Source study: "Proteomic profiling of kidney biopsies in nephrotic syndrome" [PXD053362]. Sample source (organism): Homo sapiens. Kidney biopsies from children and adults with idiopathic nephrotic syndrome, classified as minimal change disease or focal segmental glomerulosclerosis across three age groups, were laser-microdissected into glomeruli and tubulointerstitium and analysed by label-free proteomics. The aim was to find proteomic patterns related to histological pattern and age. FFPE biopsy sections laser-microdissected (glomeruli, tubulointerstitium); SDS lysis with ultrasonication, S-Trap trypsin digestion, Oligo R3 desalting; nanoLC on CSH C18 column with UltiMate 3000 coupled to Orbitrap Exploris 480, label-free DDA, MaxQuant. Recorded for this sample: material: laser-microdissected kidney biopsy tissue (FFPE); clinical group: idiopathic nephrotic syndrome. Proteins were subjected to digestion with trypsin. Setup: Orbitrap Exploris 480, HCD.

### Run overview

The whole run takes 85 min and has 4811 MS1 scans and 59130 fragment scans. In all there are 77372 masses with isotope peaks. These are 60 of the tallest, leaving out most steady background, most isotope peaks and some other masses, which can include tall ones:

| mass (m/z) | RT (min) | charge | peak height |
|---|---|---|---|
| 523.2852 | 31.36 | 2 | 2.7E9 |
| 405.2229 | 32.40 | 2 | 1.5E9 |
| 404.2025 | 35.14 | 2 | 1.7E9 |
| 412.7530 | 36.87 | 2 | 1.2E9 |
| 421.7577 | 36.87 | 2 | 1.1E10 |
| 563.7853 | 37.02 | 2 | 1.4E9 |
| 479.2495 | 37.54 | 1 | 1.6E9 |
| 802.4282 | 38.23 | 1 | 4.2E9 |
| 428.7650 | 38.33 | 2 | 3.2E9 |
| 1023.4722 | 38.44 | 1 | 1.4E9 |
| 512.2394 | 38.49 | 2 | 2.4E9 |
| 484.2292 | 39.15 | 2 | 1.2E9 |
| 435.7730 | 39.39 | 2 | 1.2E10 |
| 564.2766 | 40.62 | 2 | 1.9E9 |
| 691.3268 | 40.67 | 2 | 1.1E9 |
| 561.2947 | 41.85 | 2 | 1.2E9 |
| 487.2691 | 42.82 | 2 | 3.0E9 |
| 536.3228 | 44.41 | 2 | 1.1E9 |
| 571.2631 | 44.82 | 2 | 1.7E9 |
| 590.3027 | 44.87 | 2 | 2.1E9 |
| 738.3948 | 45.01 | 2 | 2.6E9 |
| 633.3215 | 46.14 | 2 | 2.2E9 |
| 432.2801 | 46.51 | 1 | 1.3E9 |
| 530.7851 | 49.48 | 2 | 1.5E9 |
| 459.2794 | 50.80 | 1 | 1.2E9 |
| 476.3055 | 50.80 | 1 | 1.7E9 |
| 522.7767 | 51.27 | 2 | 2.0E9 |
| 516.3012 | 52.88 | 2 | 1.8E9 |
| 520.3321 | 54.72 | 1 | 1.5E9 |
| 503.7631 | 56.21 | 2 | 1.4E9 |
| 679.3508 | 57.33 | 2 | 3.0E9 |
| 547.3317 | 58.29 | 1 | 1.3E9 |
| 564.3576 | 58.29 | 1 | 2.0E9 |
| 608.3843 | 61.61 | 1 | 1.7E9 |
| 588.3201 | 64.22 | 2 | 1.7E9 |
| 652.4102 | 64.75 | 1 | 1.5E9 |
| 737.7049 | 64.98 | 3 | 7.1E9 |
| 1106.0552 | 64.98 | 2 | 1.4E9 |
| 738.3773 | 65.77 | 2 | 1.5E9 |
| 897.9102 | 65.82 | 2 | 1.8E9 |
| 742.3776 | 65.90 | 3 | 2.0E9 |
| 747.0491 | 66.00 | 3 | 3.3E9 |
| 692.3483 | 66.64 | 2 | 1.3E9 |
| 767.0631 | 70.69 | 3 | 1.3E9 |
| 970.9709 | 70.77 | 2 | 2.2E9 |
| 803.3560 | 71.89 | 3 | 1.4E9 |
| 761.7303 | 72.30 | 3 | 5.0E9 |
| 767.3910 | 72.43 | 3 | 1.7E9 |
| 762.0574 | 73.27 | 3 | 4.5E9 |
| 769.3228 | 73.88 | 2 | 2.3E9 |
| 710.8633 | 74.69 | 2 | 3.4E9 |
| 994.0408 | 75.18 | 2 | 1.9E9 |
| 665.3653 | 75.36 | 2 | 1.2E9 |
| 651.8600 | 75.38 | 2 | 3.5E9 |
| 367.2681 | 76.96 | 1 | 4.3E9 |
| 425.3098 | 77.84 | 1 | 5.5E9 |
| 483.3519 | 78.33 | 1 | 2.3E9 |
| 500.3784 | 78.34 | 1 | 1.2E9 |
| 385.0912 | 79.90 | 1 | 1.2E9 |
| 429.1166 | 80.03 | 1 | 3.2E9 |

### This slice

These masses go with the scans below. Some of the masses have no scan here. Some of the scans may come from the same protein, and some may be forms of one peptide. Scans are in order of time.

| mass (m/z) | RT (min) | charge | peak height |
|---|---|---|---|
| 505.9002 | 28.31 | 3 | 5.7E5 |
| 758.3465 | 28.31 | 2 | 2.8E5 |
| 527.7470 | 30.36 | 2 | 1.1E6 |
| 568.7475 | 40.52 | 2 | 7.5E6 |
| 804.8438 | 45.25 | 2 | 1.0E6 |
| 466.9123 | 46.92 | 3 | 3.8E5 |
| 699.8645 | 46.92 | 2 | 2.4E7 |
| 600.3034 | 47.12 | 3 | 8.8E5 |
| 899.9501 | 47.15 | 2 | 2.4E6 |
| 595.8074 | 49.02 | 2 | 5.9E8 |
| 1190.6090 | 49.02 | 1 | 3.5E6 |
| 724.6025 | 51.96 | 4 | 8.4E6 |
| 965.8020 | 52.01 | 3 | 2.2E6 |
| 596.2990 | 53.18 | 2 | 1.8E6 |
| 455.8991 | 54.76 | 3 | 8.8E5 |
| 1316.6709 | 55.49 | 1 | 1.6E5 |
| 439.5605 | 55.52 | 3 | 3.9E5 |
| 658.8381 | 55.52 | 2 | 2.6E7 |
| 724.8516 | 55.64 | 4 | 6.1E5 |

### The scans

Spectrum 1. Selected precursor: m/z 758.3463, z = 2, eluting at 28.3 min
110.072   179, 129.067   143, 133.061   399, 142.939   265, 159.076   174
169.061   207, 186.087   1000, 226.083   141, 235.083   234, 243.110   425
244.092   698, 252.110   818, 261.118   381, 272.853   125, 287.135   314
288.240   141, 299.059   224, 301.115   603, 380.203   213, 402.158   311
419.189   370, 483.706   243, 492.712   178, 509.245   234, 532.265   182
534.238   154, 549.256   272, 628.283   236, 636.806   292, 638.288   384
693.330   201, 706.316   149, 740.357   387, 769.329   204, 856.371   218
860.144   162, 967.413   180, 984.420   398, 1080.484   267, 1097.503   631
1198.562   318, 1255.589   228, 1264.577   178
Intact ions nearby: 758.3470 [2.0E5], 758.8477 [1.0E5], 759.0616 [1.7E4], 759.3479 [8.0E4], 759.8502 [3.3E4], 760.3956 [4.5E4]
What each peak is: 133.061 is y(1) +N, 261.118 is y(2) +Q, 419.189 is y(4) +TG, 532.265 is y(5) +L, 1264.577 is y(11), 252.110 is b(2) +NH, 380.203 is b(3) +K, 509.245 is b(4) +E, 638.288 is b(5) +E, 769.329 is b(6) +M, 856.371 is b(7) +S, 984.420 is b(8) +Q, 492.712 is b(8)^2, 1097.503 is b(9) +L, 549.256 is b(9)^2, 1198.562 is b(10) +T, 1255.589 is b(11) +G, 628.283 is b(11)^2, 243.110 is y(2)-H2O, 244.092 is y(2)-NH3, 301.115 is y(3)-NH3, 402.158 is y(4)-NH3, 235.083 is b(2)-NH3, 483.706 is b(8)-H2O^2, 1080.484 is b(9)-NH3, 159.076 is int(TG), 186.087 is int(GQ), 287.135 is int(TGQ), 110.072 is imm H
Match: NHKEEMSQLTGQN
Confidence: near certain, 99%
Protein: Keratin, type I cytoskeletal 9 (KRT9, P35527) (or a close relative), a common contaminant

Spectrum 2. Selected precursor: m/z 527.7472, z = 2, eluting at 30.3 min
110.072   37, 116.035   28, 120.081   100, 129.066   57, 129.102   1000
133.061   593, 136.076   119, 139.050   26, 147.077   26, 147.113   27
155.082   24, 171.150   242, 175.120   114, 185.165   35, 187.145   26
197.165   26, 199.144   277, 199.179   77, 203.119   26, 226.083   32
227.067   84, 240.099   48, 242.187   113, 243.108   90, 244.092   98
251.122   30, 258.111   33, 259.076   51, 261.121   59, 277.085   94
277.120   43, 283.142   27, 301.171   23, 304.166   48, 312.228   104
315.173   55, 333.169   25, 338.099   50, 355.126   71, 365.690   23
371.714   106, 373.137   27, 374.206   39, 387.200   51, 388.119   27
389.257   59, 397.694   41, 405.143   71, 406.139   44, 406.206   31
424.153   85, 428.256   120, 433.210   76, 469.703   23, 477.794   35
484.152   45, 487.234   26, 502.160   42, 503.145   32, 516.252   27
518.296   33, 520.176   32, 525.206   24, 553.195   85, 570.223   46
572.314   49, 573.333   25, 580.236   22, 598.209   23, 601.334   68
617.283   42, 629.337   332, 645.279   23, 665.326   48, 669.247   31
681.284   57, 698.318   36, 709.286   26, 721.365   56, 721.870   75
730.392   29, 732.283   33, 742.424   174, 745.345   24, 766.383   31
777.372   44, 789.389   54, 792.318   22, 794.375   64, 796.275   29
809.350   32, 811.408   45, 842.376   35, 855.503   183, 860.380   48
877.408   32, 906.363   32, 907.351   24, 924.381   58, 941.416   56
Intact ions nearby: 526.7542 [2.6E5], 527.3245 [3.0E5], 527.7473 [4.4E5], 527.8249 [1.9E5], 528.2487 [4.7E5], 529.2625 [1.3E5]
What each peak is: 133.061 is y(1) +N, 261.121 is y(2) +Q, 941.416 is y(7), 242.187 is b(2) +IK, 389.257 is b(3) +F, 518.296 is b(4) +E, 665.326 is b(5) +M(ox), 333.169 is b(5)^2, 794.375 is b(6) +E, 397.694 is b(6)^2, 116.035 is y(1)-NH3, 243.108 is y(2)-H2O, 244.092 is y(2)-NH3, 373.137 is y(3)-NH3, 520.176 is y(4)-NH3, 796.275 is y(6)-NH3, 877.408 is y(7)-CH4SO, 924.381 is y(7)-NH3, 601.334 is b(5)-CH4SO, 766.383 is a(6), 405.143 is int(M(ox)EQ), 424.153 is int(FEM(ox)), 553.195 is int(FEM(ox)E), 120.081 is imm F
Match: IKFEM(ox)EQN
Confidence: near certain, 99%
Protein: Keratin, type I cytoskeletal 9 (KRT9, P35527) (or a close relative), a common contaminant

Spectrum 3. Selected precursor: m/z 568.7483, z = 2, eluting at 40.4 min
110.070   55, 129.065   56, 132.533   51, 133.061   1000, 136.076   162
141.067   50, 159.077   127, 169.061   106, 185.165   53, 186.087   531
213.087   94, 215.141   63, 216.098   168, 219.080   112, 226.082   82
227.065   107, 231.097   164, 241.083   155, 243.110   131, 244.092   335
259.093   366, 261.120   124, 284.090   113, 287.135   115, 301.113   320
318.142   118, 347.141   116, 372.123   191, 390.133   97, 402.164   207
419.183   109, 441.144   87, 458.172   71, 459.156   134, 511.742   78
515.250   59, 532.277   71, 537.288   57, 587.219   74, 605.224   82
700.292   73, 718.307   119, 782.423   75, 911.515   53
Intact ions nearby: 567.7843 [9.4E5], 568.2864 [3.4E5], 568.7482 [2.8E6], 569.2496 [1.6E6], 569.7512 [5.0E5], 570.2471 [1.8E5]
Against scan 1, the neutral mass is about 379.20 Da lighter. Recurring here: scan 1's y(1), y(2) and y(5). Moved by the same mass: scan 1's b(5) to 259.093 (b(2) here), b(6) to 390.133 (b(3) here), b(8) to 605.224 (b(5) here), b(9) to 718.307 (b(6) here).
What each peak is: 133.061 is y(1) +N, 261.120 is y(2) +Q, 318.142 is y(3) +G, 532.277 is y(5) +LT, 259.093 is b(2) +EE, 390.133 is b(3) +M, 605.224 is b(5) +SQ, 718.307 is b(6) +L, 243.110 is y(2)-H2O, 244.092 is y(2)-NH3, 301.113 is y(3)-NH3, 402.164 is y(4)-NH3, 515.250 is y(5)-NH3, 241.083 is b(2)-H2O, 372.123 is b(3)-H2O, 459.156 is b(4)-H2O, 587.219 is b(5)-H2O, 700.292 is b(6)-H2O, 231.097 is a(2), 141.067 is int(TG-H2O), 159.077 is int(TG), 186.087 is int(GQ), 215.141 is int(LT), 216.098 is int(SQ), 219.080 is int(MS), 287.135 is int(TGQ), 347.141 is int(MSQ)
Match: EEMSQLTGQN
Confidence: near certain, 99%
Protein: Keratin, type I cytoskeletal 9 (KRT9, P35527) (or a close relative), a common contaminant

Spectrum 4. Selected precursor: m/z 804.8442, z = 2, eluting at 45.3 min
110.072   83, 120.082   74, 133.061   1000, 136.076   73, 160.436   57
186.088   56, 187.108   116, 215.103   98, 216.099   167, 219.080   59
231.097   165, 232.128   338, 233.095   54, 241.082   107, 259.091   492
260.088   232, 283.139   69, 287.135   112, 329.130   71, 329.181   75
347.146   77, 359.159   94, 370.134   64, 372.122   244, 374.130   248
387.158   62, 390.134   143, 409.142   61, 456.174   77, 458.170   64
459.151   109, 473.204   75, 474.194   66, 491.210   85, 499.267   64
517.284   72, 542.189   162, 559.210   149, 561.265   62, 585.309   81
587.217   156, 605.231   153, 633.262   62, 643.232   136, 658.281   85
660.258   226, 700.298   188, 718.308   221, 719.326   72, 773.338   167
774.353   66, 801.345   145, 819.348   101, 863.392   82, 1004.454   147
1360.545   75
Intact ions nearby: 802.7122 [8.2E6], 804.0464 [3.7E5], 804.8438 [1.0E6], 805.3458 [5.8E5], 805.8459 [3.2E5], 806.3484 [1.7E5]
Against scan 3, this peptide measures about 472.19 Da heavier. Recurring here: that scan's b(2), b(3), b(5), b(6) and y(1).
What each peak is: 133.061 is y(1) +N, 232.128 is y(2) +V, 491.210 is y(5) +SGD, 259.091 is b(2) +EE, 390.134 is b(3) +M, 605.231 is b(5) +SQ, 718.308 is b(6) +L, 819.348 is b(7) +T, 1004.454 is b(9) +GQ, 215.103 is y(2)-NH3, 387.158 is y(4)-NH3, 473.204 is y(5)-H2O, 241.082 is b(2)-H2O, 372.122 is b(3)-H2O, 459.151 is b(4)-H2O, 587.217 is b(5)-H2O, 700.298 is b(6)-H2O, 801.345 is b(7)-H2O, 1360.545 is b(13)-NH3, 231.097 is a(2), 186.088 is int(GQ), 216.099 is int(SQ), 219.080 is int(MS), 260.088 is int(SGD), 287.135 is int(TGQ), 329.181 is int(SQL), 359.159 is int(SGDV), 374.130 is int(NSGD)
Match: EEMSQLTGQNSGDVN
Confidence: near certain, 99%
Protein: Keratin, type I cytoskeletal 9 (KRT9, P35527) (or a close relative), a common contaminant

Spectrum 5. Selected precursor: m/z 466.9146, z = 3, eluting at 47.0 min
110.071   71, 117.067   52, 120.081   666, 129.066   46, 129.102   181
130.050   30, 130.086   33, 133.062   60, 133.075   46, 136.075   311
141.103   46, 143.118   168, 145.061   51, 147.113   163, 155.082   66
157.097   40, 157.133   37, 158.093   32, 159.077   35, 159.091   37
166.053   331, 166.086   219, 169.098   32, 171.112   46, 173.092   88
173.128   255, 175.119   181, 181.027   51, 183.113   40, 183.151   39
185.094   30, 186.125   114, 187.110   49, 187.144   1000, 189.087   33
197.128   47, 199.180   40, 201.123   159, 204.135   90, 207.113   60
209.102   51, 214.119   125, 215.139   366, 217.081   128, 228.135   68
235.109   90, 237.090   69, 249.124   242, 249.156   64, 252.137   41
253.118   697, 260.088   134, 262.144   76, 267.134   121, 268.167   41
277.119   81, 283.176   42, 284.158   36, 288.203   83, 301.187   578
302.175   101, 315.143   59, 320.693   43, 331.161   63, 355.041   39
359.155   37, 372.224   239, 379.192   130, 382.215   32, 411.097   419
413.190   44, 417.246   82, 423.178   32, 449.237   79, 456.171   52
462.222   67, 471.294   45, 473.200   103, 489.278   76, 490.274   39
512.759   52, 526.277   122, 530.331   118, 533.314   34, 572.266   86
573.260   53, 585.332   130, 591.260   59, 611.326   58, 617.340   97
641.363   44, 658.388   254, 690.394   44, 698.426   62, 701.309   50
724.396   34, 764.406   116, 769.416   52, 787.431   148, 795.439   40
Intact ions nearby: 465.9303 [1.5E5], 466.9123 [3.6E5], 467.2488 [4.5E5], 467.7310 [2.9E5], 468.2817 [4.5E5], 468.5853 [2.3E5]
What each peak is: 147.113 is y(1) +K, 204.135 is y(2) +G, 301.187 is y(3) +P, 372.224 is y(4) +A, 471.294 is y(5) +V, 585.332 is y(6) +N, 698.426 is y(7) +I, 145.061 is b(2) +SG, 260.088 is b(3) +D, 359.155 is b(4) +V, 473.200 is b(5) +N, 572.266 is b(6) +V, 701.309 is b(7) +E, 129.102 is y(1)-H2O, 130.086 is y(1)-NH3, 186.125 is y(2)-H2O, 187.110 is y(2)-NH3, 283.176 is y(3)-H2O, 284.158 is y(3)-NH3, 456.171 is b(5)-NH3, 117.067 is a(2), 331.161 is a(4)
Match: SGDVNVEINVAPGK
Confidence: very likely, 90%
Protein: Keratin, type I cytoskeletal 9 (KRT9, P35527) (or a close relative), a common contaminant

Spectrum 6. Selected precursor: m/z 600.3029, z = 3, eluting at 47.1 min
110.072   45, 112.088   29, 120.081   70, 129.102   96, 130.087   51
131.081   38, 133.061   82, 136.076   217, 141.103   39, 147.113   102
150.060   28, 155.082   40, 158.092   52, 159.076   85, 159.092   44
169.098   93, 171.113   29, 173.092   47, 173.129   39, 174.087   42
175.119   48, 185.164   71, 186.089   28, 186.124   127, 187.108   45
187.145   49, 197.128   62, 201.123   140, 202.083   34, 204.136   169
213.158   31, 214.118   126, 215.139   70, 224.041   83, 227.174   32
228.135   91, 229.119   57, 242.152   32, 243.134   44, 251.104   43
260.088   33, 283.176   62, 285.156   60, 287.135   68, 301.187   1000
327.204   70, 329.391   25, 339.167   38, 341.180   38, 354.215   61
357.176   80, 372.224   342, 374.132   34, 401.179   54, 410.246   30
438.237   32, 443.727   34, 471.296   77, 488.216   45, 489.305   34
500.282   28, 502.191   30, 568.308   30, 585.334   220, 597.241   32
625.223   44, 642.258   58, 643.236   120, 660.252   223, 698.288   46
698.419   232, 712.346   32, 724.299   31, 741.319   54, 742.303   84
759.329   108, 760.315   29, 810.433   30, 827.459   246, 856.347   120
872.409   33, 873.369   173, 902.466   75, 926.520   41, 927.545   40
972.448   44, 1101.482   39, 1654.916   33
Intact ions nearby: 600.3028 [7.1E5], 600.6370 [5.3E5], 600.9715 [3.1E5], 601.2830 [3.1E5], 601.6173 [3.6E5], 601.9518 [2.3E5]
Relative to scan 5, the neutral mass is about 400.16 Da heavier. Shared peaks include that scan's y(1), y(2), y(3), y(4), y(5), y(6) and y(7). Moved by the same mass: that scan's b(3) to 660.252 (b(7) here), b(4) to 759.329 (b(8) here), b(5) to 873.369 (b(9) here), b(6) to 972.448 (b(10) here), b(7) to 1101.482 (b(11) here).
What each peak is: 147.113 is y(1) +K, 204.136 is y(2) +G, 301.187 is y(3) +P, 372.224 is y(4) +A, 471.296 is y(5) +V, 585.334 is y(6) +N, 698.419 is y(7) +I, 827.459 is y(8) +E, 926.520 is y(9) +V, 159.076 is b(2) +TG, 287.135 is b(3) +Q, 401.179 is b(4) +N, 488.216 is b(5) +S, 660.252 is b(7) +GD, 759.329 is b(8) +V, 873.369 is b(9) +N, 972.448 is b(10) +V, 1101.482 is b(11) +E, 129.102 is y(1)-H2O, 130.087 is y(1)-NH3, 186.124 is y(2)-H2O, 187.108 is y(2)-NH3, 283.176 is y(3)-H2O, 354.215 is y(4)-H2O, 568.308 is y(6)-NH3, 810.433 is y(8)-NH3, 643.236 is b(7)-NH3, 741.319 is b(8)-H2O, 742.303 is b(8)-NH3, 856.347 is b(9)-NH3, 131.081 is a(2), 141.103 is int(AP-CO), 155.082 is int(PG), 158.092 is int(GQ-CO), 169.098 is int(AP), 171.113 is int(VA), 174.087 is int(NS-CO), 186.089 is int(GQ), 201.123 is int(VE-CO), 202.083 is int(NS), 214.118 is int(VN), 215.139 is int(EI-CO), 228.135 is int(IN), 229.119 is int(VE), 243.134 is int(EI), 260.088 is int(SGD), 285.156 is int(NVA), 327.204 is int(INV), 339.167 is int(EIN-H2O), 357.176 is int(EIN), 374.132 is int(NSGD)
Match: TGQNSGDVNVEINVAPGK
Confidence: near certain, 99%
Protein: Keratin, type I cytoskeletal 9 (KRT9, P35527) (or a close relative), a common contaminant

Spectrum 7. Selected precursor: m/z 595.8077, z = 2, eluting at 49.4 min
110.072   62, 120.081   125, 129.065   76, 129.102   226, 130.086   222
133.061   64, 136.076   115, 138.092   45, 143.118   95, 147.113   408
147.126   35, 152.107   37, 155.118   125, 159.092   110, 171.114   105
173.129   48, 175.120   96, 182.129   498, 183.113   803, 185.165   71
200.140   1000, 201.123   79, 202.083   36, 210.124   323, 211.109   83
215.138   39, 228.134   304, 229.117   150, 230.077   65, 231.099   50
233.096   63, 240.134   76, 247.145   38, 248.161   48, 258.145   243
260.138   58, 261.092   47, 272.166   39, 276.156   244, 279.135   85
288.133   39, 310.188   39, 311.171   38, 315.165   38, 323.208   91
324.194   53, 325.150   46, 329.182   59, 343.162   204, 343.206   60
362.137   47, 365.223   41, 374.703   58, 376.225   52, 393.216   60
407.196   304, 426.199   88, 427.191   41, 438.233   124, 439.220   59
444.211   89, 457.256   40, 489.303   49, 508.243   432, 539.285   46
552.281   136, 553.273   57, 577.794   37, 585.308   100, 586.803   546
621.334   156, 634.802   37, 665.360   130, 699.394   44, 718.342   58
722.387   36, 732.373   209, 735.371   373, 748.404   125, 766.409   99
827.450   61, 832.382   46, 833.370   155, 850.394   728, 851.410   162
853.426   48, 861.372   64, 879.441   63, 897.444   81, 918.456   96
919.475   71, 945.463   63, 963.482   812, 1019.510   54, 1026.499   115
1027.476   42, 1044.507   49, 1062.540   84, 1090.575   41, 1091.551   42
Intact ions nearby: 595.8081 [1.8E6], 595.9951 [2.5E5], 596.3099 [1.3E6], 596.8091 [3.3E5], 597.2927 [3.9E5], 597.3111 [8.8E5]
What each peak is: 147.113 is y(1) +K, 276.156 is y(2) +E, 407.196 is y(3) +M, 508.243 is y(4) +T, 621.334 is y(5) +L, 311.171 is y(5)^2, 735.371 is y(6) +N, 850.394 is y(7) +D, 963.482 is y(8) +L, 1062.540 is y(9) +V, 228.134 is b(2) +QV, 1044.507 is b(9), 129.102 is y(1)-H2O, 130.086 is y(1)-NH3, 258.145 is y(2)-H2O, 718.342 is y(6)-NH3, 832.382 is y(7)-H2O, 833.370 is y(7)-NH3, 945.463 is y(8)-H2O, 210.124 is b(2)-H2O, 211.109 is b(2)-NH3, 323.208 is b(3)-H2O, 324.194 is b(3)-NH3, 438.233 is b(4)-H2O, 439.220 is b(4)-NH3, 552.281 is b(5)-H2O, 665.360 is b(6)-H2O, 766.409 is b(7)-H2O, 897.444 is b(8)-H2O, 1026.499 is b(9)-H2O, 1027.476 is b(9)-NH3, 200.140 is a(2), 586.803 is p-H2O^2, 201.123 is int(LD-CO), 202.083 is int(DN-CO), 215.138 is int(LT), 229.117 is int(LD), 230.077 is int(DN), 233.096 is int(TM), 261.092 is int(ME), 329.182 is int(NLT), 343.162 is int(LDN), 362.137 is int(TME), 444.211 is int(DNLT)
Match: QVLDNLTMEK
Confidence: near certain, 99%
Protein: Keratin, type I cytoskeletal 9 (KRT9, P35527) (or a close relative), a common contaminant

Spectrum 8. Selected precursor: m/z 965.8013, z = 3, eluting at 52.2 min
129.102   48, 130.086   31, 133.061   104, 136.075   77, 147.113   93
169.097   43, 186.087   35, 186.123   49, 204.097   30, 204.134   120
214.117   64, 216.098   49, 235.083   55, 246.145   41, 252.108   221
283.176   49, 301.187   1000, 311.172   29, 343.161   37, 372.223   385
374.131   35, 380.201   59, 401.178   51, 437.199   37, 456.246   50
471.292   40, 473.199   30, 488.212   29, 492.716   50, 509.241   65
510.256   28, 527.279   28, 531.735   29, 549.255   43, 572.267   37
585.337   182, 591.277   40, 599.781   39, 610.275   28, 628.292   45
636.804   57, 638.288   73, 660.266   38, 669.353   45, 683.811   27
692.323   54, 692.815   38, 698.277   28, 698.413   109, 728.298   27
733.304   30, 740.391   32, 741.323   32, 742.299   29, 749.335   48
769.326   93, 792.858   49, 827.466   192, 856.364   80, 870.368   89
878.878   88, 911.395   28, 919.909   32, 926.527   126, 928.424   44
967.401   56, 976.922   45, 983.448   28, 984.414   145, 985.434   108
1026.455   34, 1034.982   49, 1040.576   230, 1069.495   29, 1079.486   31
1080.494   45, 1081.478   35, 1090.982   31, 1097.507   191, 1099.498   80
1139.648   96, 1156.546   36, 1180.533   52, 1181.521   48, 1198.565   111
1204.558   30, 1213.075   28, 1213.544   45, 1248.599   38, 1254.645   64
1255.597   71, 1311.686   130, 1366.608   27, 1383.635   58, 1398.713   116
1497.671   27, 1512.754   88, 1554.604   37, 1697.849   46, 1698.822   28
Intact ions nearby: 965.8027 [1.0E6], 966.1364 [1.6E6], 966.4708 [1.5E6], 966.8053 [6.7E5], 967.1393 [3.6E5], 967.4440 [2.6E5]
Against scan 6, this peptide measures about 1096.50 Da heavier. Recurring here: scan 6's y(2), y(3), y(4), y(5), y(6), y(7), y(8) and y(9). Moved by the same mass: that scan's b(2) to 1255.597 (b(11) here), b(3) to 1383.635 (b(12) here), b(4) to 1497.671 (b(13) here).
What each peak is: 147.113 is y(1) +K, 204.134 is y(2) +G, 301.187 is y(3) +P, 372.223 is y(4) +A, 471.292 is y(5) +V, 585.337 is y(6) +N, 698.413 is y(7) +I, 827.466 is y(8) +E, 926.527 is y(9) +V, 1040.576 is y(10) +N, 1139.648 is y(11) +V, 1254.645 is y(12) +D, 1311.686 is y(13) +G, 1398.713 is y(14) +S, 1512.754 is y(15) +N, 1697.849 is y(17) +GQ, 252.108 is b(2) +NH, 380.201 is b(3) +K, 509.241 is b(4) +E, 638.288 is b(5) +E, 769.326 is b(6) +M, 856.364 is b(7) +S, 984.414 is b(8) +Q, 492.716 is b(8)^2, 1097.507 is b(9) +L, 549.255 is b(9)^2, 1198.565 is b(10) +T, 599.781 is b(10)^2, 1255.597 is b(11) +G, 628.292 is b(11)^2, 1383.635 is b(12) +Q, 692.323 is b(12)^2, 1497.671 is b(13) +N, 749.335 is b(13)^2, 792.858 is b(14)^2 +S, 878.878 is b(16)^2 +GD, 928.424 is b(17)^2 +V, 985.434 is b(18)^2 +N, 1034.982 is b(19)^2 +V, 1099.498 is b(20)^2 +E, 1213.075 is b(22)^2 +IN, 129.102 is y(1)-H2O, 130.086 is y(1)-NH3, 186.123 is y(2)-H2O, 283.176 is y(3)-H2O, 235.083 is b(2)-NH3, 967.401 is b(8)-NH3, 1079.486 is b(9)-H2O, 1080.494 is b(9)-NH3, 1180.533 is b(10)-H2O, 1181.521 is b(10)-NH3, 591.277 is b(10)-NH3^2, 1366.608 is b(12)-NH3, 683.811 is b(12)-NH3^2, 870.368 is b(16)-NH3^2, 919.909 is b(17)-NH3^2, 976.922 is b(18)-NH3^2, 1026.455 is b(19)-NH3^2, 1090.982 is b(20)-NH3^2, 1204.558 is b(22)-NH3^2, 169.097 is int(AP), 186.087 is int(GQ), 214.117 is int(VN), 216.098 is int(SQ), 343.161 is int(NVE), 374.131 is int(NSGD), 401.178 is int(TGQN), 456.246 is int(NVEI)
Match: NHKEEMSQLTGQNSGDVNVEINVAPGK
Confidence: near certain, 99%
Protein: Keratin, type I cytoskeletal 9 (KRT9, P35527) (or a close relative), a common contaminant

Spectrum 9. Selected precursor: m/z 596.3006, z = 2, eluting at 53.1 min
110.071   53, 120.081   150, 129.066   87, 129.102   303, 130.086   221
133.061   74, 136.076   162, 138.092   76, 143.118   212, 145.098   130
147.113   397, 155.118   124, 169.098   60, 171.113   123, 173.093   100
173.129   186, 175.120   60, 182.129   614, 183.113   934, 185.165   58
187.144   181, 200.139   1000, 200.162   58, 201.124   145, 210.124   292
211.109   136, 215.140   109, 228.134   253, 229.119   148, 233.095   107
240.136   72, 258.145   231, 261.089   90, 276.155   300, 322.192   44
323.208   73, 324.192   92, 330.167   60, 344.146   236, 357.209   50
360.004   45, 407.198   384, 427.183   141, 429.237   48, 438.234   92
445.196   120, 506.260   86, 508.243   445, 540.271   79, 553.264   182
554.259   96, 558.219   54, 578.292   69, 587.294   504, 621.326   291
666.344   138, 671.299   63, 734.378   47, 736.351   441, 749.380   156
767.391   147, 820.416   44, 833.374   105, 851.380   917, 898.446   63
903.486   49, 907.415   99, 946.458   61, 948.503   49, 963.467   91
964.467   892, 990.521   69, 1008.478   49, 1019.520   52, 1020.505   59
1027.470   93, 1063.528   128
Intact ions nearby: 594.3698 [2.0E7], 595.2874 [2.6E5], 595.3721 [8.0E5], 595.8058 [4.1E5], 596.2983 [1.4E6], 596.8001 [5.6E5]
Compared with scan 7, the neutral mass is about 0.99 Da heavier. Recurring here: scan 7's b(2), y(1), y(2), y(3), y(4) and y(5). Moved by the same mass: scan 7's y(6) to 736.351, y(7) to 851.380, y(8) to 964.467, y(9) to 1063.528.
What each peak is: 147.113 is y(1) +K, 276.155 is y(2) +E, 407.198 is y(3) +M, 508.243 is y(4) +T, 621.326 is y(5) +L, 736.351 is y(6) +N(deam), 851.380 is y(7) +D, 964.467 is y(8) +L, 1063.528 is y(9) +V, 228.134 is b(2) +QV, 129.102 is y(1)-H2O, 130.086 is y(1)-NH3, 258.145 is y(2)-H2O, 833.374 is y(7)-H2O, 946.458 is y(8)-H2O, 210.124 is b(2)-H2O, 211.109 is b(2)-NH3, 323.208 is b(3)-H2O, 324.192 is b(3)-NH3, 438.234 is b(4)-H2O, 553.264 is b(5)-H2O, 666.344 is b(6)-H2O, 767.391 is b(7)-H2O, 1027.470 is b(9)-H2O, 200.139 is a(2), 587.294 is p-H2O^2, 187.144 is int(LT-CO), 201.124 is int(LD-CO), 215.140 is int(LT), 229.119 is int(LD), 233.095 is int(TM), 261.089 is int(ME), 330.167 is int(N(deam)LT), 344.146 is int(LDN(deam)), 445.196 is int(DN(deam)LT)
Match: QVLDN(deam)LTMEK
Confidence: near certain, 99%
Protein: Keratin, type I cytoskeletal 9 (KRT9, P35527) (or a close relative), a common contaminant

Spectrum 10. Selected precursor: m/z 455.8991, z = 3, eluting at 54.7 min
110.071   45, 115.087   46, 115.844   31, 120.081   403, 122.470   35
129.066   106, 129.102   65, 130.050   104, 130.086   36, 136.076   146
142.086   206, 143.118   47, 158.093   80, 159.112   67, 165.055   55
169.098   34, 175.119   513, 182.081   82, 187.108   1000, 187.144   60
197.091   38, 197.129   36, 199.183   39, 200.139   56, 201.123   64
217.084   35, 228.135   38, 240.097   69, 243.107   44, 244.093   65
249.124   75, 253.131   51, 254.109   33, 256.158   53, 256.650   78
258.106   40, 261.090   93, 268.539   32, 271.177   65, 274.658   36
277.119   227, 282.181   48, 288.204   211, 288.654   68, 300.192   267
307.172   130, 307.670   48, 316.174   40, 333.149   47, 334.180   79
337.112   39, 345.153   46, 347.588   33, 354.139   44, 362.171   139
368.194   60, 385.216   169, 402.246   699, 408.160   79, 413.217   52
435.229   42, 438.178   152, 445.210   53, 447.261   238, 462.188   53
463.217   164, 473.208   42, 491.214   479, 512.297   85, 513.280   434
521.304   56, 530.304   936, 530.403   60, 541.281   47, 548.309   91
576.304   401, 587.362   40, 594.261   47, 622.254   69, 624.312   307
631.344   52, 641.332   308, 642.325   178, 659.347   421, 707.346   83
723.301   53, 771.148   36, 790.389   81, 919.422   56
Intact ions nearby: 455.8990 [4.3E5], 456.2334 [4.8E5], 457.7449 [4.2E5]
What each peak is: 175.119 is y(1) +R, 288.204 is y(2) +L, 402.246 is y(3) +N, 530.304 is y(4) +Q, 659.347 is y(5) +E, 790.389 is y(6) +M, 919.422 is y(7) +E, 300.192 is b(2) +IK(cm), 447.261 is b(3) +F, 576.304 is b(4) +E, 288.654 is b(4)^2, 707.346 is b(5) +M, 158.093 is y(1)-NH3, 271.177 is y(2)-NH3, 385.216 is y(3)-NH3, 512.297 is y(4)-H2O, 513.280 is y(4)-NH3, 641.332 is y(5)-H2O, 642.325 is y(5)-NH3, 282.181 is b(2)-H2O, 142.086 is b(2)-NH3^2, 548.309 is a(4), 200.139 is int(NL-CO), 228.135 is int(NL), 243.107 is int(QN), 249.124 is int(FE-CO), 261.090 is int(EM), 277.119 is int(FE), 408.160 is int(FEM), 445.210 is int(K(cm)FE-H2O), 463.217 is int(K(cm)FE), 594.261 is int(K(cm)FEM), 120.081 is imm F
Match: IK(cm)FEMEQNLR
Confidence: likely, 70%
Protein: Keratin, type I cytoskeletal 9 (KRT9, P35527) (or a close relative), a common contaminant, if the peptide is right

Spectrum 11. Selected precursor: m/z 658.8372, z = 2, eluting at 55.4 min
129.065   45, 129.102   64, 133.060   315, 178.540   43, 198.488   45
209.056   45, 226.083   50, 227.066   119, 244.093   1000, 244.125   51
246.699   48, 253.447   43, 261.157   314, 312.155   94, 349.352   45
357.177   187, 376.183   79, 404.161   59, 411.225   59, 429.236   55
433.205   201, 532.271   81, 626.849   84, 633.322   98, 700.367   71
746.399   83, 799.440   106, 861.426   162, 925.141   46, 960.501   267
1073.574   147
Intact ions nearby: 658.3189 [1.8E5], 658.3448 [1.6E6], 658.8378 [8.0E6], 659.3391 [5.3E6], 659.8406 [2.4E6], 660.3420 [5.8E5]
What each peak is: 261.157 is y(2) +NK, 376.183 is y(3) +N(deam), 433.205 is y(4) +G, 532.271 is y(5) +V, 633.322 is y(6) +T, 746.399 is y(7) +L, 861.426 is y(8) +D, 960.501 is y(9) +V, 1073.574 is y(10) +I, 244.093 is b(2) +DQ, 357.177 is b(3) +I, 129.102 is y(1)-H2O, 244.125 is y(2)-NH3, 226.083 is b(2)-H2O, 227.066 is b(2)-NH3, 429.236 is int(VDLT)
Match: DQIVDLTVGN(deam)NK
Confidence: very likely, 95%
Protein: Keratin, type I cytoskeletal 9 (KRT9, P35527) (or a close relative), a common contaminant

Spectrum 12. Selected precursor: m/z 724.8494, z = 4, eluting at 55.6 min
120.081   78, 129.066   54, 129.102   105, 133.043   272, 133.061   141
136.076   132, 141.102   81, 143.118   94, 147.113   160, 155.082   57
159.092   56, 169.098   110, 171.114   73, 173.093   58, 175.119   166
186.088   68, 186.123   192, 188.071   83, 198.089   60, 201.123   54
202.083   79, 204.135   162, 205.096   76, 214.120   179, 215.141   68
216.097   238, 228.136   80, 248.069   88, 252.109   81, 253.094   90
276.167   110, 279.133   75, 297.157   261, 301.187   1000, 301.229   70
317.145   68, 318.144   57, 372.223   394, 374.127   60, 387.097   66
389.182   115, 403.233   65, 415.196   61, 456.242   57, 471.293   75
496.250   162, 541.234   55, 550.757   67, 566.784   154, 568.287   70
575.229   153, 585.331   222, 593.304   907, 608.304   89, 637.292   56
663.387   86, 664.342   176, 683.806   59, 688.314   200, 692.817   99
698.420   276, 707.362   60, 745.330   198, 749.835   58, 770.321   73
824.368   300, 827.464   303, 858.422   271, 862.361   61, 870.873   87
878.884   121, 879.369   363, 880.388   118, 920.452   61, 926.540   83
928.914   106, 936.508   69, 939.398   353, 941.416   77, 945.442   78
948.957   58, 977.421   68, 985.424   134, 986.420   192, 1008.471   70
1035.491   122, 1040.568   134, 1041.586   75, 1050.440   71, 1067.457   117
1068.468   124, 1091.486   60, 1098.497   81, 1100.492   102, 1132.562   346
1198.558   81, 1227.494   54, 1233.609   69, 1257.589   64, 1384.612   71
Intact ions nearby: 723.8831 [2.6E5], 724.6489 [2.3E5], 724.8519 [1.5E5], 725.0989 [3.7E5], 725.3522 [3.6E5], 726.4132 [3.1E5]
Compared with scan 8, this peptide measures about 0.99 Da heavier. The peaks in common include scan 8's y(3), y(4), y(5), y(6), y(7), y(8), y(9) and y(10). Moved by the same mass, divided by the ion's charge: that scan's b(2) to 253.094, b(6) to 770.321, b(9) to 1098.497, b(12) to 1384.612, b(12)^2 to 692.817.
What each peak is: 147.113 is y(1) +K, 204.135 is y(2) +G, 301.187 is y(3) +P, 372.223 is y(4) +A, 471.293 is y(5) +V, 585.331 is y(6) +N, 698.420 is y(7) +I, 827.464 is y(8) +E, 926.540 is y(9) +V, 1040.568 is y(10) +N, 253.094 is b(2) +N(deam)H, 770.321 is b(6), 985.424 is b(8) +SQ, 1098.497 is b(9) +L, 1384.612 is b(12) +TGQ, 692.817 is b(12)^2, 749.835 is b(13)^2 +N, 879.369 is b(16)^2 +SGD, 928.914 is b(17)^2 +V, 129.102 is y(1)-H2O, 186.123 is y(2)-H2O, 541.234 is b(9)-NH3^2, 683.806 is b(12)-H2O^2, 870.873 is b(16)-NH3^2, 977.421 is b(18)-NH3^2, 1091.486 is b(20)-NH3^2
Match: N(deam)HKEEMSQLTGQNSGDVNVEINVAPGK
Confidence: likely, 75%
Other candidates: NHKEEMSQ(deam)LTGQNSGDVNVEINVAPGK [long shot, 10%]; NHKEEMSQLTGQ(deam)NSGDVNVEINVAPGK [long shot, 5%]
Same sequence; the site is what is uncertain.
Protein: Keratin, type I cytoskeletal 9 (KRT9, P35527) (or a close relative), a common contaminant

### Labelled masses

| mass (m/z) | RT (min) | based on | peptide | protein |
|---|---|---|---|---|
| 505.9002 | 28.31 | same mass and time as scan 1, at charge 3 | NHKEEMSQLTGQN | KRT9 (or a close relative), a contaminant |
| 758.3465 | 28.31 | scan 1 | NHKEEMSQLTGQN | KRT9 (or a close relative), a contaminant |
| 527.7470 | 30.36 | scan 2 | IKFEM(ox)EQN | KRT9 (or a close relative), a contaminant |
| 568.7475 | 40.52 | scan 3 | EEMSQLTGQN | KRT9 (or a close relative), a contaminant |
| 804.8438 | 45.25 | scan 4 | EEMSQLTGQNSGDVN | KRT9 (or a close relative), a contaminant |
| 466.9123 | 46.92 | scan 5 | SGDVNVEINVAPGK | KRT9 (or a close relative), a contaminant |
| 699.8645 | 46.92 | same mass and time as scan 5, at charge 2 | SGDVNVEINVAPGK | KRT9 (or a close relative), a contaminant |
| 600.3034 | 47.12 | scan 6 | TGQNSGDVNVEINVAPGK | KRT9 (or a close relative), a contaminant |
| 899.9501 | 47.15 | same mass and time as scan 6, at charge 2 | TGQNSGDVNVEINVAPGK | KRT9 (or a close relative), a contaminant |
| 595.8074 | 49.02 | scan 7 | QVLDNLTMEK | KRT9 (or a close relative), a contaminant |
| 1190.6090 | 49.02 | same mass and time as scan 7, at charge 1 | QVLDNLTMEK | KRT9 (or a close relative), a contaminant |
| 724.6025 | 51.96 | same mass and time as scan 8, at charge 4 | NHKEEMSQLTGQNSGDVNVEINVAPGK | KRT9 (or a close relative), a contaminant |
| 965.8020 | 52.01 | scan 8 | NHKEEMSQLTGQNSGDVNVEINVAPGK | KRT9 (or a close relative), a contaminant |
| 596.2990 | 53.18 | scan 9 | QVLDN(deam)LTMEK | KRT9 (or a close relative), a contaminant |
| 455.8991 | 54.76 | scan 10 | IK(cm)FEMEQNLR (uncertain) | KRT9 (or a close relative), a contaminant, if the peptide is right |
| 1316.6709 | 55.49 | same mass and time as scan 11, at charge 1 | DQIVDLTVGN(deam)NK | KRT9 (or a close relative), a contaminant |
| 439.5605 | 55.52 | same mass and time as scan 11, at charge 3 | DQIVDLTVGN(deam)NK | KRT9 (or a close relative), a contaminant |
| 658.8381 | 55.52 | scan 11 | DQIVDLTVGN(deam)NK | KRT9 (or a close relative), a contaminant |
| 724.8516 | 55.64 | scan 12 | N(deam)HKEEMSQLTGQNSGDVNVEINVAPGK (site uncertain) | KRT9 (or a close relative), a contaminant |

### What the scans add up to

- Scans 1, 2, 3, 4, 5, 6, 7, 8, 9, 11 and 12: 9 peptides of Keratin, type I cytoskeletal 9 (KRT9, P35527), a common contaminant. These scans cover residues 213-224, 241-248, 262-271 and 291-317 of its 623 residues. Scan 10 may belong here too.